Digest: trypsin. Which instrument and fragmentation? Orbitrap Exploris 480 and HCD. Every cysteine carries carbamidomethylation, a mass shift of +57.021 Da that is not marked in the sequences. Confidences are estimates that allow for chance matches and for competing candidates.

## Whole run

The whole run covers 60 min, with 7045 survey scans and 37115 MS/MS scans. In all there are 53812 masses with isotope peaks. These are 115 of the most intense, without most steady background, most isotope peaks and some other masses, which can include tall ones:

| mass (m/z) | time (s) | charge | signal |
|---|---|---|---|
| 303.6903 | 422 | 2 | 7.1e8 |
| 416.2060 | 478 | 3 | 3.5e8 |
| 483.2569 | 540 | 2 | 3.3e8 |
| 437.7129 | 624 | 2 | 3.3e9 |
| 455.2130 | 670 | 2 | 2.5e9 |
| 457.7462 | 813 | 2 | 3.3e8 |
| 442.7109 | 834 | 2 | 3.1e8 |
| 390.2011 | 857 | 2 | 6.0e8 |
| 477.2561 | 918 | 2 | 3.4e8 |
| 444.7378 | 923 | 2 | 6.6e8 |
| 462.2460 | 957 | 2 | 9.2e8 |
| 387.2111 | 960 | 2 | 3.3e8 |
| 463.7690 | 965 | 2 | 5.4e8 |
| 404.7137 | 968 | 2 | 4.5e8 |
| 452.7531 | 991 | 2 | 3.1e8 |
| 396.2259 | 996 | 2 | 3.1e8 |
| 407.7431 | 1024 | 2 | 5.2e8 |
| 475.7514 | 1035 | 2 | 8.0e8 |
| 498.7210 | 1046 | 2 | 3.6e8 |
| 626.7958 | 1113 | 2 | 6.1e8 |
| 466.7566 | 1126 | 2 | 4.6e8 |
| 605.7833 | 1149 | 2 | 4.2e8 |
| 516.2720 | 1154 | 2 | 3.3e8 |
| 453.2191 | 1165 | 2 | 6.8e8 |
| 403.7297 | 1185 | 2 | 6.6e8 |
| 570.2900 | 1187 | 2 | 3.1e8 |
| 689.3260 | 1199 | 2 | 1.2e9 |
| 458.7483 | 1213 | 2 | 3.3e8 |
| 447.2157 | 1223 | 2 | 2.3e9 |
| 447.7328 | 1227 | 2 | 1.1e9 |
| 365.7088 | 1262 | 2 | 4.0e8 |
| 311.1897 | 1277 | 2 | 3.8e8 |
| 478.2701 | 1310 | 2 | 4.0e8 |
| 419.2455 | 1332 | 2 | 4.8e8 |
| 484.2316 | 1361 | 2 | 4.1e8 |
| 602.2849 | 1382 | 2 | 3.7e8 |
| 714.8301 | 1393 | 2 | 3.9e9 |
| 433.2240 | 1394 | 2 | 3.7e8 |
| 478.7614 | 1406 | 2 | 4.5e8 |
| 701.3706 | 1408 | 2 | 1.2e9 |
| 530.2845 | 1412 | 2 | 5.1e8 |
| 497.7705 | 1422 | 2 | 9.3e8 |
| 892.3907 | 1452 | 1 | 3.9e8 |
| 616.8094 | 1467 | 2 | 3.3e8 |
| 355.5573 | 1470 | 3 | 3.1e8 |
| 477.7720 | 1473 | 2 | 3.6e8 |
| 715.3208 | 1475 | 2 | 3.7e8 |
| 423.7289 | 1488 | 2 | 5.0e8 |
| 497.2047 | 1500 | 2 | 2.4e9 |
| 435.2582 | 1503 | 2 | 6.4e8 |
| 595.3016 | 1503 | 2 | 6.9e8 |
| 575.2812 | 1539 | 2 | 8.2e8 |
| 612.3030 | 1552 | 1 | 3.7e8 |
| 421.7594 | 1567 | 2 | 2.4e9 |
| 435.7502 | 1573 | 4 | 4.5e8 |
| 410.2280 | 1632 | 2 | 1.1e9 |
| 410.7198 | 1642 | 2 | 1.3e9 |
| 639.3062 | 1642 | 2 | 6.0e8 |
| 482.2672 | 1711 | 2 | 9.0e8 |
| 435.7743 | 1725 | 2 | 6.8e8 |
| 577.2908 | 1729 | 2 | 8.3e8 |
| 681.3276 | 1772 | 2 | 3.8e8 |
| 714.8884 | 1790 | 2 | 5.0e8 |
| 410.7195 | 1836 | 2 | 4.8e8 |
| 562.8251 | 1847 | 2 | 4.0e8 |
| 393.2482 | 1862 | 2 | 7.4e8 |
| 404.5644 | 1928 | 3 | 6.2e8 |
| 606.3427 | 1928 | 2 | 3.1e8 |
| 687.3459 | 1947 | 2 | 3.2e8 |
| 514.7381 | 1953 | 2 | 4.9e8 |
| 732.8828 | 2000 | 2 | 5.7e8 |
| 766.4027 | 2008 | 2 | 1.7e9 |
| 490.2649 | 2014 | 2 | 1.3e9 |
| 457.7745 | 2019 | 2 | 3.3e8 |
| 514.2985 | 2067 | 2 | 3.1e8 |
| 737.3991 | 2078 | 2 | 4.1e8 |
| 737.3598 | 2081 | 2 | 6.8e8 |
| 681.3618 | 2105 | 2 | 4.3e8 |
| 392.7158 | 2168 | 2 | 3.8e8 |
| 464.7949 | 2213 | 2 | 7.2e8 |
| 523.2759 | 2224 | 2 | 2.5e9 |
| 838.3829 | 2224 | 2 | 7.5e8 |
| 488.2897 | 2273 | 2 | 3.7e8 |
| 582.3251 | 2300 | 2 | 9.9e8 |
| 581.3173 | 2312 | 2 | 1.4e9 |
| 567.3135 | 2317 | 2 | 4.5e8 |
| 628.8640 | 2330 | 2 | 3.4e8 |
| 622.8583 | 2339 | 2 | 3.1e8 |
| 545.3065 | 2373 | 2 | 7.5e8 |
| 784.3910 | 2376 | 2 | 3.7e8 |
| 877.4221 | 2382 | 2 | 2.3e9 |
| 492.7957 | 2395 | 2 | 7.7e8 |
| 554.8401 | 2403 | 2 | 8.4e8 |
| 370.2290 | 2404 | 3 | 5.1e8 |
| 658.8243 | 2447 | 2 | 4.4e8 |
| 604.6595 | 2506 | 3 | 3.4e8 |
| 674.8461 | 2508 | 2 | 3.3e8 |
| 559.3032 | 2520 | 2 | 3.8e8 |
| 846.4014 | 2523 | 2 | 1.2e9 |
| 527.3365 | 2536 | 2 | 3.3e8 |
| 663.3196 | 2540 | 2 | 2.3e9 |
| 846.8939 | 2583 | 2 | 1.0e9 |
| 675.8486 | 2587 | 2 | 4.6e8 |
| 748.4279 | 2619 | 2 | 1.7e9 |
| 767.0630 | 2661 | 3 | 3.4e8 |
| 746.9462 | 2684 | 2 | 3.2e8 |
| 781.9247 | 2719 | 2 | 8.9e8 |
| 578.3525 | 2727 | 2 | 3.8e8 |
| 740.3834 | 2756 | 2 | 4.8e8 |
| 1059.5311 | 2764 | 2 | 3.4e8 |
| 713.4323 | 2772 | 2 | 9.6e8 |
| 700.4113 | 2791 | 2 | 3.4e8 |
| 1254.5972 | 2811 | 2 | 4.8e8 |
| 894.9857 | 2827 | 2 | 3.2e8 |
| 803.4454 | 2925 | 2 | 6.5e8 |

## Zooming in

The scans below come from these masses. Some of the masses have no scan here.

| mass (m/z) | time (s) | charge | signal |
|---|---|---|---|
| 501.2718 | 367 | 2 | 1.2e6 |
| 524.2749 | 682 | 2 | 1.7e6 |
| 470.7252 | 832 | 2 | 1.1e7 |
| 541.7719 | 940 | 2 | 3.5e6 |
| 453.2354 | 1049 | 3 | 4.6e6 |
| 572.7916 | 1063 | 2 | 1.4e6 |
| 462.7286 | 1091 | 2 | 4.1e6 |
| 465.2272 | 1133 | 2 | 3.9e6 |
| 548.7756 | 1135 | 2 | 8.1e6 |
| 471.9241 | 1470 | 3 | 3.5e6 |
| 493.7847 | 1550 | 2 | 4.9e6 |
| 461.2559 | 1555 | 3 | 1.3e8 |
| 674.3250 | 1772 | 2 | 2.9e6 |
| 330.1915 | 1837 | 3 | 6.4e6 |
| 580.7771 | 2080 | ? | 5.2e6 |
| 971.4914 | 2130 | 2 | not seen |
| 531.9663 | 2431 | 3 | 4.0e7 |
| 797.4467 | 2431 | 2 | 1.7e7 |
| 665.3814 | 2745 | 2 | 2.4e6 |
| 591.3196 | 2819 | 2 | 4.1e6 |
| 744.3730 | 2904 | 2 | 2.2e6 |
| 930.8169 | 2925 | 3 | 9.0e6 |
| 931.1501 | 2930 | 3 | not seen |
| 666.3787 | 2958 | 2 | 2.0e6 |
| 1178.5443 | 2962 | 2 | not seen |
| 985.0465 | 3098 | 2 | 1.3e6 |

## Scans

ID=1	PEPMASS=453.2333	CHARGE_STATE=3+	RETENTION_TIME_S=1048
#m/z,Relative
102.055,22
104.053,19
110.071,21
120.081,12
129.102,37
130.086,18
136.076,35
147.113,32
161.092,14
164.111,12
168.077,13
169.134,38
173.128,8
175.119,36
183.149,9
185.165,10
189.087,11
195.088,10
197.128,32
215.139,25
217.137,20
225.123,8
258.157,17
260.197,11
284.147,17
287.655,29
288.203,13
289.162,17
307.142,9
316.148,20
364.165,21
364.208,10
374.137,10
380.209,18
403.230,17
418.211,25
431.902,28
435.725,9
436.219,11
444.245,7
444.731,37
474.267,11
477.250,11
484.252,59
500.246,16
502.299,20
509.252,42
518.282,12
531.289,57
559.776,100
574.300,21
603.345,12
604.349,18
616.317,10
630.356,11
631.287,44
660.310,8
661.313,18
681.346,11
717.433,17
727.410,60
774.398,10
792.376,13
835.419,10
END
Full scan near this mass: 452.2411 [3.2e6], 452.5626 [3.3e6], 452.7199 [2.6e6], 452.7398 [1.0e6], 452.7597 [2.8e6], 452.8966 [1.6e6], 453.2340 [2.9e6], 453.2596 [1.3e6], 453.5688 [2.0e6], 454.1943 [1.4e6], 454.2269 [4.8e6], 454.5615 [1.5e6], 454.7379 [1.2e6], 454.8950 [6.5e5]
Interpreted peaks: y1 +R at 175.119, y2 +N at 289.162, y4 +LE at 531.289, y5 +V at 630.356, y6 +P at 727.410, y6²⁺ at 364.208, b2 +RT at 258.157, b4 +PE at 484.252, b5 +M(ox) at 631.287, b5²⁺ at 316.148, b5-H2O²⁺ at 307.142, parent-CH4SO³⁺ at 431.902, int. PEM(ox) at 374.137, imm(E) at 102.055, imm(M) at 104.053
Hits:
- RTPEM(ox)PVLENR, 0.99

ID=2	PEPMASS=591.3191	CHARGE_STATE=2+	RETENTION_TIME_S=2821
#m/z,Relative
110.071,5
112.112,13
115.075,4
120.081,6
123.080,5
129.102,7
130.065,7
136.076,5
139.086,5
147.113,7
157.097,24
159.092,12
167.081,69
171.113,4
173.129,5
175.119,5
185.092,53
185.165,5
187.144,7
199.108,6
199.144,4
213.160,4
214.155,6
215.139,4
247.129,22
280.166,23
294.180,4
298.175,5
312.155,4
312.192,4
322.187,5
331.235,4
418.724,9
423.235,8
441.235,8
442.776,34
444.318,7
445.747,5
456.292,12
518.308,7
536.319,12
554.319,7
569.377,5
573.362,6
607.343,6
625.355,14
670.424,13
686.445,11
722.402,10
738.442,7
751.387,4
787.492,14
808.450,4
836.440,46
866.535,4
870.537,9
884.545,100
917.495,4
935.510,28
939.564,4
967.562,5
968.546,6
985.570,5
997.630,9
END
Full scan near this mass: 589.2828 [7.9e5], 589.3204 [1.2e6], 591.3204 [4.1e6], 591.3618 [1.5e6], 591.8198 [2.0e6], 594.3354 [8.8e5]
Interpreted peaks: y2 +LD at 247.129, b3 +AIH at 322.187, b4 +T at 423.235, b5 +L at 536.319, b6 +W at 722.402, b7 +N at 836.440, b7²⁺ at 418.724, b8 +V at 935.510, b5-H2O at 518.308, b8-H2O at 917.495, a7 at 808.450, imm(H) at 110.071, imm(W) at 159.092
Hits:
- AIHTLWNVLD, 0.99

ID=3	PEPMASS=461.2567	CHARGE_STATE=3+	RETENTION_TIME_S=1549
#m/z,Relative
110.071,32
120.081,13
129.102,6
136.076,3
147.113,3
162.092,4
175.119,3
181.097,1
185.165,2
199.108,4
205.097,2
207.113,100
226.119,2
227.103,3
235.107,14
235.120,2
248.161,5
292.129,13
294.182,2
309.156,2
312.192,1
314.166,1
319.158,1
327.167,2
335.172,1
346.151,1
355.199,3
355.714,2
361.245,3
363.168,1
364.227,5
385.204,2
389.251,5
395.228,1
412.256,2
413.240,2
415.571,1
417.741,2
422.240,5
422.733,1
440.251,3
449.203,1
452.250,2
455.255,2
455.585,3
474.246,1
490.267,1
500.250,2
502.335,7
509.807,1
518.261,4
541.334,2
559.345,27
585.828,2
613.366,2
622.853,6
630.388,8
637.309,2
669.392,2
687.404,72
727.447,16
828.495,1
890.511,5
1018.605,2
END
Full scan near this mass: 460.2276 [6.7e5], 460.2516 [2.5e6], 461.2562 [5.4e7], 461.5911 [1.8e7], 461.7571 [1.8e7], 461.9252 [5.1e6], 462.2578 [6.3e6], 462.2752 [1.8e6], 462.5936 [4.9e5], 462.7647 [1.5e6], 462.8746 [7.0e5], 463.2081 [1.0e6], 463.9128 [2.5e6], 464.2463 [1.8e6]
Interpreted peaks: y1 +R at 175.119, y3 +TI at 389.251, y4 +L at 502.335, y5 +Q at 630.388, y6 +P at 727.447, y6²⁺ at 364.227, y7 +Y at 890.511, y8 +K at 1018.605, y8²⁺ at 509.807, y10²⁺ +PE at 622.853, y10³⁺ at 415.571, b2 +HP at 235.120, y5-NH3 at 613.366, y6-NH3²⁺ at 355.714, b3-H2O at 346.151, b4-H2O at 474.246, b5-H2O at 637.309, b5-H2O²⁺ at 319.158, parent-H2O³⁺ at 455.255, parent-NH3³⁺ at 455.585, int. PEK at 355.199, int. PQLT at 440.251, int. PEKY at 518.261, imm(H) at 110.071, imm(Y) at 136.076
Hits:
- HPEKYPQLTIR, 0.99

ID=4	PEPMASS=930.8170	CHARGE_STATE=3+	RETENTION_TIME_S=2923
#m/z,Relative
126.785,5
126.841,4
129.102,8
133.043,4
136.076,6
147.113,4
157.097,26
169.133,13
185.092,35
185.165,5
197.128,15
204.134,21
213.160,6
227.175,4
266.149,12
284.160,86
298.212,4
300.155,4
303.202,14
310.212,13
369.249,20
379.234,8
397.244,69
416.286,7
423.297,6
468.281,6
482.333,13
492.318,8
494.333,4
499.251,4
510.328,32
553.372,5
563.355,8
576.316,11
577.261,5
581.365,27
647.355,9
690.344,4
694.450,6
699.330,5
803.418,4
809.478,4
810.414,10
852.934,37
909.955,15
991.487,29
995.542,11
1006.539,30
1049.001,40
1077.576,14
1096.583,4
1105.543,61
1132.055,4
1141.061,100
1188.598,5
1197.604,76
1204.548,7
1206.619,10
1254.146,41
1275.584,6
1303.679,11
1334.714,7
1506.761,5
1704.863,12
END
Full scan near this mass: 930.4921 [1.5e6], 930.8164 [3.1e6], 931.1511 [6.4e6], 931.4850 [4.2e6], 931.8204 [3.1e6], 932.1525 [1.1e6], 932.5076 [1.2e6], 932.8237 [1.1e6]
Interpreted peaks: y1 +K at 147.113, y2 +G at 204.134, y3 +V at 303.202, y4 +L at 416.286, y5 +C at 576.316, y6 +A at 647.355, y7 +Y at 810.414, y9 +PV at 1006.539, y10 +A at 1077.576, y11 +E at 1206.619, y12 +K at 1334.714, y14 +GD at 1506.761, y16 +PT at 1704.863, y16²⁺ at 852.934, y17²⁺ +N at 909.955, y18²⁺ +Y at 991.487, y19²⁺ +D at 1049.001, y20²⁺ +L at 1105.543, y21²⁺ +A at 1141.061, y22²⁺ +L at 1197.604, y23²⁺ +L at 1254.146, y24²⁺ +V at 1303.679, b2 +SP at 185.092, b3 +V at 284.160, b4 +L at 397.244, b5 +L at 510.328, b6 +A at 581.365, b7 +L at 694.450, b8 +D at 809.478, y1-H2O at 129.102, y11-H2O at 1188.598, y21-H2O²⁺ at 1132.055, b3-H2O at 266.149, b4-H2O at 379.234, b5-H2O at 492.318, b6-H2O at 563.355, a2 at 157.097, a4 at 369.249, a5 at 482.333, a6 at 553.372, int. PV-CO at 169.133, int. VL-CO at 185.165, int. PV at 197.128, int. VL at 213.160, int. LL at 227.175, int. LLA at 298.212, int. ALD at 300.155, int. PVL at 310.212, int. PVLL at 423.297, int. PVLLA at 494.333, int. PTGDK at 499.251, imm(C(cam)) at 133.043, imm(Y) at 136.076
Hits:
- SPVLLALDYNPTGDKEAPVYACLVGK, 0.99

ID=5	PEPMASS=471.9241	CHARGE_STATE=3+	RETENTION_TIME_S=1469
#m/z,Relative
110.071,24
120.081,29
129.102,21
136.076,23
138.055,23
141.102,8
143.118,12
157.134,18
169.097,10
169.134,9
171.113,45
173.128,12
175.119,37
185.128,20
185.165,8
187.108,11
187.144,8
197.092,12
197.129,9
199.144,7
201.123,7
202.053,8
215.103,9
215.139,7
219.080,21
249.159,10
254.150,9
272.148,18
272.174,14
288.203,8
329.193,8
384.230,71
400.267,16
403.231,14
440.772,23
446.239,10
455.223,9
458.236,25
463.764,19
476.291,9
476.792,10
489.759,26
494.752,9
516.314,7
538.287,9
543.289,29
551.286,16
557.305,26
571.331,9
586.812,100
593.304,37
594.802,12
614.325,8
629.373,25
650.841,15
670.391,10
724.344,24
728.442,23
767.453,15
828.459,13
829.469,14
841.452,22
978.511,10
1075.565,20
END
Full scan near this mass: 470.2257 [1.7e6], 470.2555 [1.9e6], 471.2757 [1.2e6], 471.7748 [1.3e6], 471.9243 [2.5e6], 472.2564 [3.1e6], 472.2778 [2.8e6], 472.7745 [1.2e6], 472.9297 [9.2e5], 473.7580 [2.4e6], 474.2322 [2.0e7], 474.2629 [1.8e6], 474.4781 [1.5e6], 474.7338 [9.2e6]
Interpreted peaks: y1 +R at 175.119, y4 +GVD at 446.239, y5 +P at 543.289, y5²⁺ at 272.148, y6 +A at 614.325, y9 +GGI at 841.452, y10 +H at 978.511, y10²⁺ at 489.759, y11 +P at 1075.565, y11²⁺ at 538.287, y12²⁺ +P at 586.812, y14²⁺ +GA at 650.841, b2 +LG at 171.113, a2 at 143.118, int. PGV at 254.150, imm(H) at 110.071
Hits:
- LGAPPHGGIAPGVDR, 0.99

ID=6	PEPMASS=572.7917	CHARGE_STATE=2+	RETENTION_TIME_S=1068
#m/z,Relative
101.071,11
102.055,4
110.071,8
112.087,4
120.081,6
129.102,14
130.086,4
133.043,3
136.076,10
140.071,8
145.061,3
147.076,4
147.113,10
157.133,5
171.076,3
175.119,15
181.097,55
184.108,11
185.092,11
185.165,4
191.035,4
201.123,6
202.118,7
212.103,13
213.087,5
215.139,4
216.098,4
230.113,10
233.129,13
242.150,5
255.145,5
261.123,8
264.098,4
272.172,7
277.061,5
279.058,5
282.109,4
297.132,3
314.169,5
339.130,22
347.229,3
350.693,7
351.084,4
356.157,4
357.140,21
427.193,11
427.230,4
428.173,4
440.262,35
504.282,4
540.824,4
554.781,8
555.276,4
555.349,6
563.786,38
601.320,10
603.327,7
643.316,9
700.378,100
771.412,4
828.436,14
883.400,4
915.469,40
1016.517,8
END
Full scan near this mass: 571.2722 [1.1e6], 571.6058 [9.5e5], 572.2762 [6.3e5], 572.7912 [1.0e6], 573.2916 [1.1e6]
Interpreted peaks: y1 +R at 175.119, y2 +P at 272.172, y4 +PA at 440.262, y5 +Y at 603.327, y6 +P at 700.378, y6²⁺ at 350.693, y7 +A at 771.412, y8 +G at 828.436, y9 +S at 915.469, y10 +T at 1016.517, b2 +QT at 230.113, y2-NH3 at 255.145, b2-H2O at 212.103, b2-NH3 at 213.087, b4-H2O at 356.157, b4-NH3 at 357.140, b5-H2O at 427.193, b5-NH3 at 428.173, a1 at 101.071, a2 at 202.118, parent-H2O²⁺ at 563.786, int. SG at 145.061, int. SGA at 216.098, int. PY-CO at 233.129, int. PY at 261.123, imm(R-NH3) at 112.087, imm(Y) at 136.076
Hits:
- QTSGAPYPAPR, 0.99

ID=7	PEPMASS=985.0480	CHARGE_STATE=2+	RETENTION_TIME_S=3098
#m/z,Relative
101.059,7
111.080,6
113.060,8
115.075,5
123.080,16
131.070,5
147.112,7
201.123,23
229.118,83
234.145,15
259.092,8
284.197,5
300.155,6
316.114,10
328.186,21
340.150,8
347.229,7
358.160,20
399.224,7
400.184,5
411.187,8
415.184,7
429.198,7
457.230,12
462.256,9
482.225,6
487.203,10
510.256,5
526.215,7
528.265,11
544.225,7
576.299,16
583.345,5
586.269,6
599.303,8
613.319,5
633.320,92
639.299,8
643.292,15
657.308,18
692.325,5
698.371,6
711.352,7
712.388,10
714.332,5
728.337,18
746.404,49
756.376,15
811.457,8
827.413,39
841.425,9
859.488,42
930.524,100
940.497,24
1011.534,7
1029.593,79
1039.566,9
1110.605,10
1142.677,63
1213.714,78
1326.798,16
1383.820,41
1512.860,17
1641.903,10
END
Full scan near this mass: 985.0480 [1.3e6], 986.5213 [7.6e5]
Interpreted peaks: y1 +K at 147.112, y2 +S at 234.145, y3 +L at 347.229, y4 +D at 462.256, y5 +N at 576.299, y6 +G at 633.320, y7 +I at 746.404, y8 +L at 859.488, y9 +A at 930.524, y10 +V at 1029.593, y11 +L at 1142.677, y12 +A at 1213.714, y13 +L at 1326.798, y14 +G at 1383.820, y15 +E at 1512.860, y16 +E at 1641.903, b2 +VE at 229.118, b3 +V at 328.186, b4 +E at 457.230, b5 +E at 586.269, b6 +G at 643.292, b7 +L at 756.376, b8 +A at 827.413, b9 +L at 940.497, b10 +V at 1039.566, b11 +A at 1110.605, a2 at 201.123, int. EE at 259.092, int. ALV at 284.197, int. EGL at 300.155, int. EEG at 316.114, int. EVE-H2O at 340.150, int. EVE at 358.160, int. IGND at 400.184, int. VEEG at 415.184, int. EEGL at 429.198, int. EVEE at 487.203
Hits:
- VEVEEGLALVALIGNDLSK, 0.99

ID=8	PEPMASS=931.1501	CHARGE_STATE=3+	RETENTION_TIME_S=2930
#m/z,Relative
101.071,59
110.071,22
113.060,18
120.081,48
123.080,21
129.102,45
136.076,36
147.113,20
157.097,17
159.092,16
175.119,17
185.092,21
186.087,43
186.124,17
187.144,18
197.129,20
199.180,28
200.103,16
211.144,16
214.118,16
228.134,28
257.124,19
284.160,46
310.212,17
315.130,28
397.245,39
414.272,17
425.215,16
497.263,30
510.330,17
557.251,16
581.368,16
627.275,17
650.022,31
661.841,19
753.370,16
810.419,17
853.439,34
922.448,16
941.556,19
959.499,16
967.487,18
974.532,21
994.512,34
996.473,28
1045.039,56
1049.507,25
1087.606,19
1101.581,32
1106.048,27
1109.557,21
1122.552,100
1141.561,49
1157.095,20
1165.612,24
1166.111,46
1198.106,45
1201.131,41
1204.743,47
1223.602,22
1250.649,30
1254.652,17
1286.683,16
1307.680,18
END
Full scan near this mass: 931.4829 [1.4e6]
Interpreted peaks: y1 +K at 147.113, y7 at 810.419, y19²⁺ at 1049.507, y20²⁺ +L at 1106.048, y21²⁺ +A at 1141.561, y22²⁺ +L at 1198.106, y23²⁺ +L at 1254.652, b2 +SP at 185.092, b3 +V at 284.160, b4 +L at 397.245, b5 +L at 510.330, b6 +A at 581.368, y1-H2O at 129.102, y2-H2O at 186.124, a2 at 157.097, int. PVL at 310.212, imm(Y) at 136.076
Hits:
- SPVLLALDYN(deam)PTGDKEAPVYACLVGK, 0.35

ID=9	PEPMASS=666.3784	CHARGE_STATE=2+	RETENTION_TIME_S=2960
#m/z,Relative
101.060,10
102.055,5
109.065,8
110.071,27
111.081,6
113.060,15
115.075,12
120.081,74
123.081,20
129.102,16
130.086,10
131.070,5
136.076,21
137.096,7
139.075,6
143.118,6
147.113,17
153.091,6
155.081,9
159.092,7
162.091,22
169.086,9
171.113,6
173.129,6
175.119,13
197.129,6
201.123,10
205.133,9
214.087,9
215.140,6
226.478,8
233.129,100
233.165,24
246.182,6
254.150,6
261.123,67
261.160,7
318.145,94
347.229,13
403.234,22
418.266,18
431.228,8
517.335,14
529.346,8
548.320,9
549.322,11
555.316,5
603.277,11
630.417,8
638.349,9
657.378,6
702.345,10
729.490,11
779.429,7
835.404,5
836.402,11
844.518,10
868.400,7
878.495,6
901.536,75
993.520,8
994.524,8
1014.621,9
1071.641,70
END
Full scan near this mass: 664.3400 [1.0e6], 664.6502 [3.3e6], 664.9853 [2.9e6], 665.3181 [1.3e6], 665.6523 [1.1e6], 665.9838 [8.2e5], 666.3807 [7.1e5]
Interpreted peaks: y1 +K at 147.113, y2 +V at 246.182, y3 +T at 347.229, y4 +A at 418.266, y5 +V at 517.335, y6 +I at 630.417, y7 +V at 729.490, y8 +D at 844.518, y9 +G at 901.536, y10 +I at 1014.621, y11 +G at 1071.641, b2 +(+26)-YA at 261.123, b3 +G at 318.145, b4 +I at 431.228, b6 +GD at 603.277, b7 +V at 702.345, y1-H2O at 129.102, y1-NH3 at 130.086, a1 at 162.091, a2 at 233.129, a4 at 403.234, parent-H2O²⁺ at 657.378, int. GI-CO at 143.118, int. GI at 171.113, int. TV-CO at 173.129, int. TV at 201.123, imm(Y) at 136.076
Hits:
- (+26)-YAGIGDVIVATVK, 0.85

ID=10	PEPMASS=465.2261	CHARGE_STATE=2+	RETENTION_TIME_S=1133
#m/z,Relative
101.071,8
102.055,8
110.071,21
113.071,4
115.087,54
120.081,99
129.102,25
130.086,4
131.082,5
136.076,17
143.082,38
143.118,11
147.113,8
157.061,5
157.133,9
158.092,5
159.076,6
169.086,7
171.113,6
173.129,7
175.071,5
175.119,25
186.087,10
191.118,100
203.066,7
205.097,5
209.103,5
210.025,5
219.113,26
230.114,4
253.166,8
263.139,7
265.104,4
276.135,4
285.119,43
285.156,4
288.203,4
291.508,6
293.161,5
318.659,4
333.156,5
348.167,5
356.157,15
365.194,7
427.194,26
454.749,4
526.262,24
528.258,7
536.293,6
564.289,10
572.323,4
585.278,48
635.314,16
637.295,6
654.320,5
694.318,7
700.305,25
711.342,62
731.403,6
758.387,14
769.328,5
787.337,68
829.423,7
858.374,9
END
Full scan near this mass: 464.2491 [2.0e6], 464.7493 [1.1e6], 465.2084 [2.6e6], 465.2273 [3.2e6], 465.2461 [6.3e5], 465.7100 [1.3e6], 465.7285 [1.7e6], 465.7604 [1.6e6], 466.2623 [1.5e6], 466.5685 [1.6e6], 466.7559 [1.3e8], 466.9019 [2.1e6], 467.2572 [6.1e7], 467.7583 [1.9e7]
Interpreted peaks: y2 +HE at 285.119, y3 +A at 356.157, y4 +A at 427.194, y5 +V at 526.262, y6 +Q at 654.320, y7 +G at 711.342, b2 +AF at 219.113, b3 +G at 276.135, y4-H2O²⁺ at 205.097, y6-NH3 at 637.295, y6-H2O²⁺ at 318.659, y7-NH3 at 694.318, a2 at 191.118, int. AA-CO at 115.087, int. AA at 143.082, int. VA-CO at 143.118, int. GQ-CO at 158.092, int. VA at 171.113, int. GQ at 186.087, int. AH at 209.103, int. GQV at 285.156, int. FGQ at 333.156, imm(Q) at 101.071, imm(E) at 102.055, imm(H) at 110.071, imm(F) at 120.081
Hits:
- AFGQVAAHE, 0.99

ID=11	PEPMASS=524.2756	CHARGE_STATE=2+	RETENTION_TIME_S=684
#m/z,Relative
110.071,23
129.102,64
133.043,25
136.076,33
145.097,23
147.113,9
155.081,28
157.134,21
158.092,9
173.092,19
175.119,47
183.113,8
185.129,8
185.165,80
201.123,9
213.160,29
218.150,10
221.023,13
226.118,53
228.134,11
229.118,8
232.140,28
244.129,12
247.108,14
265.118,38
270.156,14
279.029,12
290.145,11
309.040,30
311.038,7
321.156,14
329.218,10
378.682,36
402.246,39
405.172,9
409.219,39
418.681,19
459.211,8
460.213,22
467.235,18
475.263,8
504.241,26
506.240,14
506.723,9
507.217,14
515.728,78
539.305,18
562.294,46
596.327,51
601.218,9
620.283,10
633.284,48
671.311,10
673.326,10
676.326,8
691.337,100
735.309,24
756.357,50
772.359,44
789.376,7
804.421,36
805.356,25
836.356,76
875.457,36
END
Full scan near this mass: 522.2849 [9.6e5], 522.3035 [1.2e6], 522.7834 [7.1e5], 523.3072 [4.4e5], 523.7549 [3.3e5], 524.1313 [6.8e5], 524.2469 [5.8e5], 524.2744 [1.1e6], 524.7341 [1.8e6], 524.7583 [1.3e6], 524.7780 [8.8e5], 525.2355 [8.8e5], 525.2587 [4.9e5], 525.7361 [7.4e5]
Interpreted peaks: y1 +R at 175.119, y4 +TAQ at 475.263, y5 +S at 562.294, y6 +E at 691.337, y7 +I at 804.421, y8 +A at 875.457, b2 +AT at 173.092, b3 +A at 244.129, y1-NH3 at 158.092, y6-H2O at 673.326, b2-H2O at 155.081, b3-H2O at 226.118, a2 at 145.097
Hits:
- ATAIESTAQR, 0.99
Likely co-fragmented peptide: EYCGHGIGR/2 at m/z 524.73, with y2 at 232.140, y4 at 402.246, y5 at 539.305, y6 at 596.327, y7 at 756.357

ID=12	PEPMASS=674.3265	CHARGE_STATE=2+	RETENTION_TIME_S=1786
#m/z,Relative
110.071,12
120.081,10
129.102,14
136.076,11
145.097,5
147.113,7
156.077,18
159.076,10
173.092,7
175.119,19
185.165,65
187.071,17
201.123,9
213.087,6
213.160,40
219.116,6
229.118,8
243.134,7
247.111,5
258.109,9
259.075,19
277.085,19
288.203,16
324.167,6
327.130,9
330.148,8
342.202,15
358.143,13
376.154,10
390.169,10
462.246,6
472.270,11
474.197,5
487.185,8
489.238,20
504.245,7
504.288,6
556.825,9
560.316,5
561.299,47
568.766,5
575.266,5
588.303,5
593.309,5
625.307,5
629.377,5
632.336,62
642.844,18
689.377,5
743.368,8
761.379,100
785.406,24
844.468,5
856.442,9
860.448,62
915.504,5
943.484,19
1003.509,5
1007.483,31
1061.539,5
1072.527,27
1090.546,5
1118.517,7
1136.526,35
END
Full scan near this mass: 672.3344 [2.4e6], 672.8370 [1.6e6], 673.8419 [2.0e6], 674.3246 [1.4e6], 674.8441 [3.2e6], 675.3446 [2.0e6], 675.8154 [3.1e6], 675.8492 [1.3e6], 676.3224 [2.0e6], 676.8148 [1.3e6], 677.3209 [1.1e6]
Interpreted peaks: y1 +H at 156.077, y3 +PA at 324.167, y5 +HN at 575.266, y7 +PL at 785.406, y8 +A at 856.442, y9 +F at 1003.509, y10 +S at 1090.546, b2 +DA at 187.071, b3 +A at 258.109, y10-H2O at 1072.527, b4-H2O at 327.130, b5-H2O at 474.197, a2 at 159.076, imm(H) at 110.071, imm(F) at 120.081
Hits:
- DAASFAPLHNPAH, 0.99

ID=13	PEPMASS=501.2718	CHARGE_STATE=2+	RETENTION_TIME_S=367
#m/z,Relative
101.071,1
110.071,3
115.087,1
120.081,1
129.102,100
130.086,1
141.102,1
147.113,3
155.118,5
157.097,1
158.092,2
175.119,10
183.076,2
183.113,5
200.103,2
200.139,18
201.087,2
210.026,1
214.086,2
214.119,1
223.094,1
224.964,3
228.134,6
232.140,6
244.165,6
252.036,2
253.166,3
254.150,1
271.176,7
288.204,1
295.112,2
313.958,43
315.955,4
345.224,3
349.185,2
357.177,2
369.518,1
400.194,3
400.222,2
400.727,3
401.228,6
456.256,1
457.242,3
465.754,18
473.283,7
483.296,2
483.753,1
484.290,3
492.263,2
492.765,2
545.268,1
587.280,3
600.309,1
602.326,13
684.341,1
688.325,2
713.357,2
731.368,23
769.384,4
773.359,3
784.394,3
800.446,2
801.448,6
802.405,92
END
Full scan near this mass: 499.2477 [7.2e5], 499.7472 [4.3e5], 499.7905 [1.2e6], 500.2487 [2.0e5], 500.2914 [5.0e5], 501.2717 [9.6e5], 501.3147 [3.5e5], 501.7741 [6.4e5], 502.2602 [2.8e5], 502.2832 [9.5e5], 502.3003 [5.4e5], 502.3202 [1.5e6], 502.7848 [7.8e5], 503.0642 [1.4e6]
Interpreted peaks: y1 +R at 175.119, y2 +L at 288.204, y3 +G at 345.224, y4 +Q at 473.283, y5 +E at 602.326, y6 +E at 731.368, y7 +A at 802.405, y8²⁺ +K at 465.754, b2 +AK at 200.139, b3 +A at 271.176, b4 +E at 400.222, y1-NH3 at 158.092, y4-NH3 at 456.256, y6-H2O at 713.357, y7-H2O at 784.394, y8-NH3²⁺ at 457.242, b2-NH3 at 183.113, b3-H2O at 253.166, b3-NH3 at 254.150, parent-H2O²⁺ at 492.263, int. AE-H2O at 183.076, int. AE at 201.087, imm(Q) at 101.071, parent-H2O²⁺+i at 492.765
Hits:
- AKAEEQGLR, 0.99

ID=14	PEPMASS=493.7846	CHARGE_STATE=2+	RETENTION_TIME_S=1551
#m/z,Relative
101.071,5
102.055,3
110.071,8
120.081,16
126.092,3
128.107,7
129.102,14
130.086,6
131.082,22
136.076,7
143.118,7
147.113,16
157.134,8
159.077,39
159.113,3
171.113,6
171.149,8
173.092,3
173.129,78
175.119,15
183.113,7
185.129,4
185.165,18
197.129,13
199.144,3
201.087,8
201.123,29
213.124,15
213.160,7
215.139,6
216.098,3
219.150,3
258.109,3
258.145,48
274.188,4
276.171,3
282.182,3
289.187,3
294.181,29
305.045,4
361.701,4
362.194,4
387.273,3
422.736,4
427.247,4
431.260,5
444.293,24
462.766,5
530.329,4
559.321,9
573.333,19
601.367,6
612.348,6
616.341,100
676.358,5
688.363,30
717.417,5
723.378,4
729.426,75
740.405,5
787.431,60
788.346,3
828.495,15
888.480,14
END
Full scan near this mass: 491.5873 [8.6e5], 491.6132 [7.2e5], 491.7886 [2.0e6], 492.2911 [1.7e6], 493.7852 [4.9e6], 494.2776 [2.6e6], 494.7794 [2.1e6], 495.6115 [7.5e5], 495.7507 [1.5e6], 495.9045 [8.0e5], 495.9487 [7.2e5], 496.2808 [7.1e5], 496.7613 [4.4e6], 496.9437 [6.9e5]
Interpreted peaks: y1 +R at 175.119, y2 +V at 274.188, y4 +AV at 444.293, y5 +D at 559.321, y6 +G at 616.341, y7 +I at 729.426, y8 +V at 828.495, b2 +SA at 159.077, b3 +V at 258.145, a2 at 131.082
Hits:
- SAVIGDAVVR, 0.99

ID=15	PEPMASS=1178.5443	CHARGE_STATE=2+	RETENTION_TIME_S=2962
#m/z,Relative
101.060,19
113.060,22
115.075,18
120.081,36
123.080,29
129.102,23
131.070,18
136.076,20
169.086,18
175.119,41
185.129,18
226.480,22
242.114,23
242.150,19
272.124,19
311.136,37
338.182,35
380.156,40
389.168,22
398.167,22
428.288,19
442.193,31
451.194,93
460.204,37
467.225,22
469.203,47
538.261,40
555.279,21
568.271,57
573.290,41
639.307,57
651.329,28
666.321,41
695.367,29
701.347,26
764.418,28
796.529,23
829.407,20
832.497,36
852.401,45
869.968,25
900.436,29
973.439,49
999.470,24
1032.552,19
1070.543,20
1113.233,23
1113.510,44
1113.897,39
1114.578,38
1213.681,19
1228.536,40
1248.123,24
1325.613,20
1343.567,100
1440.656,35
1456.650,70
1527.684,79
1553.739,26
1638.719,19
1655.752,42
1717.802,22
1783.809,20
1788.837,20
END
Interpreted peaks: y1 +R at 175.119, y2 +Y at 338.182, y3 +E at 467.225, y4 +A at 538.261, y5 +Q at 666.321, y6 +W at 852.401, y7 +F at 999.470, y8 +N at 1113.510, y9 +D at 1228.536, y10 +D at 1343.567, y11 +I at 1456.650, y12 +A at 1527.684, y13 +Q at 1655.752, y14 +Q at 1783.809, b4 at 389.168, b5 +A at 460.204, b6 +L at 573.290, b7 +Q at 701.347, b8 +Q at 829.407, b9 +A at 900.436, y13-NH3 at 1638.719, b3-H2O at 242.114, b5-H2O at 442.193, b6-H2O at 555.279, int. AL at 185.129, int. LQ at 242.150, int. AEA at 272.124, imm(F) at 120.081, imm(Y) at 136.076
Hits:
- TSAEALQQAIDDNFWQAEYR, 0.99

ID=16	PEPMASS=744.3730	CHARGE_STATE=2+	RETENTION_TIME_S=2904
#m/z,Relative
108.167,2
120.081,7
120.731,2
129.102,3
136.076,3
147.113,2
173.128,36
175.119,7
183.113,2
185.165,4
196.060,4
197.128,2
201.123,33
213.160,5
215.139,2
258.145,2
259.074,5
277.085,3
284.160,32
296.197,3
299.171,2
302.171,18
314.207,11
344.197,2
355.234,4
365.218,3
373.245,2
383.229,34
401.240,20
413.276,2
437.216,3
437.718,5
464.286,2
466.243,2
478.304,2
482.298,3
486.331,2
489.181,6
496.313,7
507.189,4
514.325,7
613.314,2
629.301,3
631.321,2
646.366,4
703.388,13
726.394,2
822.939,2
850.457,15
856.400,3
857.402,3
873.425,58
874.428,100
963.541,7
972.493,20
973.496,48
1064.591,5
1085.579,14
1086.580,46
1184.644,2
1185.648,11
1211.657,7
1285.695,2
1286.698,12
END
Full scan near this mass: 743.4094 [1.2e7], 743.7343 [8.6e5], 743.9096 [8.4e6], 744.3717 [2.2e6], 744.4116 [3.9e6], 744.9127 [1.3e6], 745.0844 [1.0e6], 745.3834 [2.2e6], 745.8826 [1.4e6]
Interpreted peaks: y1 +R at 175.119, y5 at 646.366, y6 +G at 703.388, y7 +F at 850.457, y8 +L at 963.541, y9 +T at 1064.591, y10 +F at 1211.657, b2 +EM(ox) at 277.085, b2-H2O at 259.074, b4-H2O at 507.189, imm(F) at 120.081
Hits:
- EM(ox)FTLFGPQFVR, 0.90
Likely co-fragmented peptide: SITVIVPFYGYAR/2 at m/z 743.41, with b2 at 201.123, b3 at 302.171, b4 at 401.240, y4 at 466.243, b5 at 514.325, y5 at 629.301, y7 at 873.425, y8 at 972.493, y9 at 1085.579, y10 at 1184.644, y11 at 1285.695

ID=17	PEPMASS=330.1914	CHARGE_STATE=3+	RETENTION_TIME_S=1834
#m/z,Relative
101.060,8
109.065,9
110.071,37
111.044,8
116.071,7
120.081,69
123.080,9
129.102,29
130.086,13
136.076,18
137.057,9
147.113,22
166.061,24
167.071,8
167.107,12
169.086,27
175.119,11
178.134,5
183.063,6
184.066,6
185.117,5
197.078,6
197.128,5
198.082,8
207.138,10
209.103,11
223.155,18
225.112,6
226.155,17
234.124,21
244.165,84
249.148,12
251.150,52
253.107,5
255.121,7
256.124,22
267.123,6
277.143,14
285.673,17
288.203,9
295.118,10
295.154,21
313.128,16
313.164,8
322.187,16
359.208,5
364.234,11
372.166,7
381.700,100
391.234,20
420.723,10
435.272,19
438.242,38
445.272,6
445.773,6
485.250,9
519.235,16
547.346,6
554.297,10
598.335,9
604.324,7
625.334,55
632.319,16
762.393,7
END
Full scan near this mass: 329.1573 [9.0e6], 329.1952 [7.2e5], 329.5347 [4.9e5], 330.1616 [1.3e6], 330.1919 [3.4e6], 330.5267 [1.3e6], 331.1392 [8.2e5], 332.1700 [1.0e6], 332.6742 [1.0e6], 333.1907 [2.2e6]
Interpreted peaks: y1 +K at 147.113, y2 +P at 244.165, y3 +F at 391.234, y4 +Y at 554.297, y5 +A at 625.334, y6 +H at 762.393, y6²⁺ at 381.700, y7²⁺ +L at 438.242, b3 +LLH at 364.234, b4 +A at 435.272, b5 +Y at 598.335, y1-H2O at 129.102, y1-NH3 at 130.086, y2-H2O at 226.155, int. HA at 209.103, int. LH-CO at 223.155, int. LH at 251.150, int. LHA at 322.187, int. HAY at 372.166, int. LHAY at 485.250, int. HAYF at 519.235, imm(H) at 110.071, imm(F) at 120.081, imm(Y) at 136.076
Hits:
- LLHAYFPK, 0.99

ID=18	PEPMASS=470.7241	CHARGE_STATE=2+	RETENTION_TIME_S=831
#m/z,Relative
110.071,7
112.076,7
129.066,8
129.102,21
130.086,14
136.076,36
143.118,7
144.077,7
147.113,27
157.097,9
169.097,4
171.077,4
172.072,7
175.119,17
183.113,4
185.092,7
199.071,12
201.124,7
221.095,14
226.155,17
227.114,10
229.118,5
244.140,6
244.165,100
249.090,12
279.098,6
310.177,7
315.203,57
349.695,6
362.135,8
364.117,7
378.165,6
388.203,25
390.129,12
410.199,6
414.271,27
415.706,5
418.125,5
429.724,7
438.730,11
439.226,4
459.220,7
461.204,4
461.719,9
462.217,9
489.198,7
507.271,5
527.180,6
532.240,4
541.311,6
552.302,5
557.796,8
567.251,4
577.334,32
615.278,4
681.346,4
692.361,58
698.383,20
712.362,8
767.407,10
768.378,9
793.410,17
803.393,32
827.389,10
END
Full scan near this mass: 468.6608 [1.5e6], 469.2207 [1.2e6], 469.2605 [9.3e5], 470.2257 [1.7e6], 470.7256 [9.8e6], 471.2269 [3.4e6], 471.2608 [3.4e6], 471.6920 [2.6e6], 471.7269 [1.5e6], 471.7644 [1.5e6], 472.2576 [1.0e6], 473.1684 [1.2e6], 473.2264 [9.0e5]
Interpreted peaks: y1 +K at 147.113, y2 +P at 244.165, y3 +A at 315.203, y4 +V at 414.271, y5 +Y at 577.334, y6 +D at 692.361, y7 +T at 793.410, b2 +M(ox)T at 249.090, b3 +D at 364.117, b4 +Y at 527.180, y1-H2O at 129.102, y1-NH3 at 130.086, y2-H2O at 226.155, y7-H2O²⁺ at 388.203, b2-CH4SO at 185.092, a2 at 221.095, parent-CH4SO²⁺ at 438.730, parent-H2O²⁺ at 461.719, parent-NH3²⁺ at 462.217, int. AP at 169.097, int. DY at 279.098, int. DYV at 378.165, imm(Y) at 136.076
Hits:
- M(ox)TDYVAPK, 0.99

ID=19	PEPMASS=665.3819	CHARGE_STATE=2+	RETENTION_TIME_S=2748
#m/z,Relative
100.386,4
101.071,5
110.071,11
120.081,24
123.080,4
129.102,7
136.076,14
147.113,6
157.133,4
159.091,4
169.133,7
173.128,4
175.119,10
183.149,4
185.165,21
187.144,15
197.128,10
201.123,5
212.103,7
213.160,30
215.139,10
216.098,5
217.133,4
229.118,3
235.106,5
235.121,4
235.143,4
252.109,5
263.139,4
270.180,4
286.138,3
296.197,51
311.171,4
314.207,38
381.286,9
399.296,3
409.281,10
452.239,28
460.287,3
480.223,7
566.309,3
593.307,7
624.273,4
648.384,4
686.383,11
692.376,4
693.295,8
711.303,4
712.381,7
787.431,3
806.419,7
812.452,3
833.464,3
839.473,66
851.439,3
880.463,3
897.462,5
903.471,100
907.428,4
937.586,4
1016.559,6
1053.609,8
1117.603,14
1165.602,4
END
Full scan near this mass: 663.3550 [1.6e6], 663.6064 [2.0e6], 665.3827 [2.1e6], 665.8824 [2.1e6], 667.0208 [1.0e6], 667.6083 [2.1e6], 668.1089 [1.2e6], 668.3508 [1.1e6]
Interpreted peaks: y1 +R at 175.119, y4 +SM(ox)A at 480.223, y5 +L at 593.307, y6 +V at 692.376, y7 +N at 806.419, y8 +P at 903.471, y8²⁺ at 452.239, y9 +I at 1016.559, y10 +T at 1117.603, b2 +VL at 213.160, b3 +T at 314.207, y8-CH4SO at 839.473, y10-CH4SO at 1053.609, b3-H2O at 296.197, b4-H2O at 409.281, a2 at 185.165, int. LS-CO at 173.128, int. LT-CO at 187.144, int. LT-H2O at 197.128, int. LS at 201.123, int. PN at 212.103, int. LT at 215.139, int. PNV at 311.171
Hits:
- VLTIPNVLSM(ox)AR, 0.99

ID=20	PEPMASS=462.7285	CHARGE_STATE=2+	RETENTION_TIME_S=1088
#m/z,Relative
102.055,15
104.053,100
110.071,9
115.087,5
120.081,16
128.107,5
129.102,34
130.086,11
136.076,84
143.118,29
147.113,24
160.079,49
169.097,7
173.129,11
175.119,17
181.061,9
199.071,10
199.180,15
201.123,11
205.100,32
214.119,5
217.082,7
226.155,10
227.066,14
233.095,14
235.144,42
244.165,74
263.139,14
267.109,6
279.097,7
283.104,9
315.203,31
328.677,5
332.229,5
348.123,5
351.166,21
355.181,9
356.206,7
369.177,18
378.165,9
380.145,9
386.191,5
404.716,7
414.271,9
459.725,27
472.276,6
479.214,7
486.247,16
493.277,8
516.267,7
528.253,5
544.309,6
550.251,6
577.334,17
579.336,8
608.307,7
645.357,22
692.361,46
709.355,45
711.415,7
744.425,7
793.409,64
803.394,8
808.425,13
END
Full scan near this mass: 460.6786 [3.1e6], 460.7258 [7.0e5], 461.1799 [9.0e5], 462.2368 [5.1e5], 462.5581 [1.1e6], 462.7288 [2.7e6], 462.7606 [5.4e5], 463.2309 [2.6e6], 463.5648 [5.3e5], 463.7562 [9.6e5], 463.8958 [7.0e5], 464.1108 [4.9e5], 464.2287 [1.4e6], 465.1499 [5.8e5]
Compared with scan 18, this peptide measures about 15.99 Da lighter. Shared peaks include that scan's y1, y2, y3, y4, y5, y6 and y7. Shifted by that mass: scan 18's b2 to 233.095, b3 to 348.123.
Interpreted peaks: y1 +K at 147.113, y2 +P at 244.165, y3 +A at 315.203, y4 +V at 414.271, y5 +Y at 577.334, y6 +D at 692.361, y7 +T at 793.409, b2 +MT at 233.095, b3 +D at 348.123, y1-H2O at 129.102, y1-NH3 at 130.086, y2-H2O at 226.155, a2 at 205.100, int. AP at 169.097, int. TD-H2O at 199.071, int. TD at 217.082, int. YV-CO at 235.144, int. YV at 263.139, int. DY at 279.097, int. DYV at 378.165, int. TDY at 380.145, int. TDYV at 479.214, imm(M) at 104.053, imm(Y) at 136.076
Hits:
- MTDYVAPK, 0.99
Likely co-fragmented peptide: EDGIYVTM(ox)EGKK/3 at m/z 462.56, with y3 at 332.229, y5 at 608.307, y6 at 709.355, y7 at 808.425

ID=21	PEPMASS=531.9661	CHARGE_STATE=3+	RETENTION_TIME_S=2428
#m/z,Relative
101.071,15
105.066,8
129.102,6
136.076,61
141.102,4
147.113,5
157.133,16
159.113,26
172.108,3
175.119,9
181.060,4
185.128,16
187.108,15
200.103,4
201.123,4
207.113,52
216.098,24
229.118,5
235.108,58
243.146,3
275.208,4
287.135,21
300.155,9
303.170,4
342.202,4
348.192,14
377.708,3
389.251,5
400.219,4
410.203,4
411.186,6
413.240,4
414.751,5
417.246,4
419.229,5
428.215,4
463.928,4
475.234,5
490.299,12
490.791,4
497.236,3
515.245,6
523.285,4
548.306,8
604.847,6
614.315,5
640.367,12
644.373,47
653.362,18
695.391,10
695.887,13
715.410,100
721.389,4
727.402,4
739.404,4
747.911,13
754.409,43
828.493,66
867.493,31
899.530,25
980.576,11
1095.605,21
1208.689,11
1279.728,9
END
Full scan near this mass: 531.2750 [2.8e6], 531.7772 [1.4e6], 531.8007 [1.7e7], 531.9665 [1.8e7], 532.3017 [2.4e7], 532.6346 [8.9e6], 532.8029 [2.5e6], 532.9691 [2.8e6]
Interpreted peaks: y1 +K at 147.113, y2 +K at 275.208, y3 +N at 389.251, y4 +T at 490.299, y5 +Y at 653.362, y6 +T at 754.409, y6²⁺ at 377.708, y7 +L at 867.493, y8 +I at 980.576, y8²⁺ at 490.791, y9 +D at 1095.605, y9²⁺ at 548.306, y10 +L at 1208.689, y10²⁺ at 604.847, y11 +A at 1279.728, y11²⁺ at 640.367, y13²⁺ +SQ at 747.911, b2 +VS at 187.108, b6 at 614.315, b7 +I at 727.402, y1-H2O at 129.102, y12-H2O²⁺ at 695.391, y12-NH3²⁺ at 695.887, y13-NH3²⁺ at 739.404, a2 at 159.113, int. SQA at 287.135, int. ALD at 300.155, int. LDI at 342.202, int. SQAL at 400.219, int. ALDI at 413.240, int. QALD at 428.215, imm(Q) at 101.071, imm(Y) at 136.076
Hits:
- VSQALDILTYTNKK, 0.99
Likely co-fragmented peptide: YAIALNLER/2 at m/z 531.80, with y1 at 175.119, b2 at 235.108, b3 at 348.192, y3 at 417.246, b4 at 419.229, y5 at 644.373, y6 at 715.410, y7 at 828.493, y8 at 899.530

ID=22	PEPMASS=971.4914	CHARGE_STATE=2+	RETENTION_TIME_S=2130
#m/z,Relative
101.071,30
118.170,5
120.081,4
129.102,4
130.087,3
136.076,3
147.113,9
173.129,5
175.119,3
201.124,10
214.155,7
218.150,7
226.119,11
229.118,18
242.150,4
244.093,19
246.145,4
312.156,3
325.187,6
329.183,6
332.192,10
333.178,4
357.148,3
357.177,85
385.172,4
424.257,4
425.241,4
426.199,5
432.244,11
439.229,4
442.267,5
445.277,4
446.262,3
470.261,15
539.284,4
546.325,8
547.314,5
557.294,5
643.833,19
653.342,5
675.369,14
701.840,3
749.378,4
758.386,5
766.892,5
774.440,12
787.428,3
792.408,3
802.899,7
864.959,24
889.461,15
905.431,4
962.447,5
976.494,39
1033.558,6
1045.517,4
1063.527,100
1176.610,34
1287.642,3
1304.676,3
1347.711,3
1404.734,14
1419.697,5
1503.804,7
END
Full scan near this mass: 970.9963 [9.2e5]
Interpreted peaks: none
Hits: no confident match

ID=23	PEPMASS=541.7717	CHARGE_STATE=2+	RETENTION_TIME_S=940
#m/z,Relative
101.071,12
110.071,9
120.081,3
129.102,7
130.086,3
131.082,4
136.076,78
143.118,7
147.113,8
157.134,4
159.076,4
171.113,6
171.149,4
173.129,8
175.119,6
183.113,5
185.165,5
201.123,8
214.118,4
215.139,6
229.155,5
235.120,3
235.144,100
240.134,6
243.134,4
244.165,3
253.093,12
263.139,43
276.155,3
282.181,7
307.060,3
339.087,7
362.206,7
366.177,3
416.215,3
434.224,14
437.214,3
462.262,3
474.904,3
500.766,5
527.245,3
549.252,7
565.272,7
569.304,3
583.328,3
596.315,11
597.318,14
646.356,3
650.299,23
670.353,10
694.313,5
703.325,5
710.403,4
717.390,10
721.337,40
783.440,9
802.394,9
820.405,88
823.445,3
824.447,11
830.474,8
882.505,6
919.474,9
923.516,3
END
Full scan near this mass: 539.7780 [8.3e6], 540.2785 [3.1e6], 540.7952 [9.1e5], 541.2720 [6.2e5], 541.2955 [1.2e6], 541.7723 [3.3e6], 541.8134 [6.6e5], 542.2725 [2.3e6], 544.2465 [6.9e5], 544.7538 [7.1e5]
Interpreted peaks: y1 +K at 147.113, y2 +E at 276.155, y4 +GT at 434.224, y5 +D at 549.252, y6 +T at 650.299, y7 +A at 721.337, y8 +V at 820.405, y9 +V at 919.474, b2 +YV at 263.139, b3 +V at 362.206, y1-H2O at 129.102, y1-NH3 at 130.086, y4-H2O at 416.215, y7-H2O at 703.325, y8-H2O at 802.394, a2 at 235.144, int. GT-CO at 131.082, int. VA-CO at 143.118, int. GT at 159.076, int. VA at 171.113, imm(Y) at 136.076
Hits:
- YVVATDGTEK, 0.99
Likely co-fragmented peptide: VTVLTSTHPK/2 at m/z 541.81, with b2 at 201.123, y2 at 244.165, y5 at 569.304, y6 at 670.353, y7 at 783.440, y8 at 882.505

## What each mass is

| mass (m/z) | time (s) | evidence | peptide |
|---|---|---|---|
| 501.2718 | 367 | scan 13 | AKAEEQGLR |
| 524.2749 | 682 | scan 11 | ATAIESTAQR |
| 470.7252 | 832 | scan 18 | M(ox)TDYVAPK |
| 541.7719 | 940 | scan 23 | YVVATDGTEK |
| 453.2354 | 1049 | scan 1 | RTPEM(ox)PVLENR |
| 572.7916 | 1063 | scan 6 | QTSGAPYPAPR |
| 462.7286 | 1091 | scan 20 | MTDYVAPK |
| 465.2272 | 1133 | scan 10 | AFGQVAAHE |
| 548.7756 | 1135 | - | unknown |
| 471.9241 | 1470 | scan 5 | LGAPPHGGIAPGVDR |
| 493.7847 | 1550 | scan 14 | SAVIGDAVVR |
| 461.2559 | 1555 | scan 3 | HPEKYPQLTIR |
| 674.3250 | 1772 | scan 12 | DAASFAPLHNPAH |
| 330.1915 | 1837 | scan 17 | LLHAYFPK |
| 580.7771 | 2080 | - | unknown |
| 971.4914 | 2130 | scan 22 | unknown |
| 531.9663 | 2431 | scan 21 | VSQALDILTYTNKK |
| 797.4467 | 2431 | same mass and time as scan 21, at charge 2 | VSQALDILTYTNKK |
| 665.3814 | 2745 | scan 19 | VLTIPNVLSM(ox)AR |
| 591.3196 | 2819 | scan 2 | AIHTLWNVLD |
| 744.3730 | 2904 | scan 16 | EM(ox)FTLFGPQFVR |
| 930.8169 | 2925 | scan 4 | SPVLLALDYNPTGDKEAPVYACLVGK |
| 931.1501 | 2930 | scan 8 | SPVLLALDYN(deam)PTGDKEAPVYACLVGK (only a guess) |
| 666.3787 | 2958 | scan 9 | (+26)-YAGIGDVIVATVK |
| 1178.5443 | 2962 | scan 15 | TSAEALQQAIDDNFWQAEYR |
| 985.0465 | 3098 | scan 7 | VEVEEGLALVALIGNDLSK |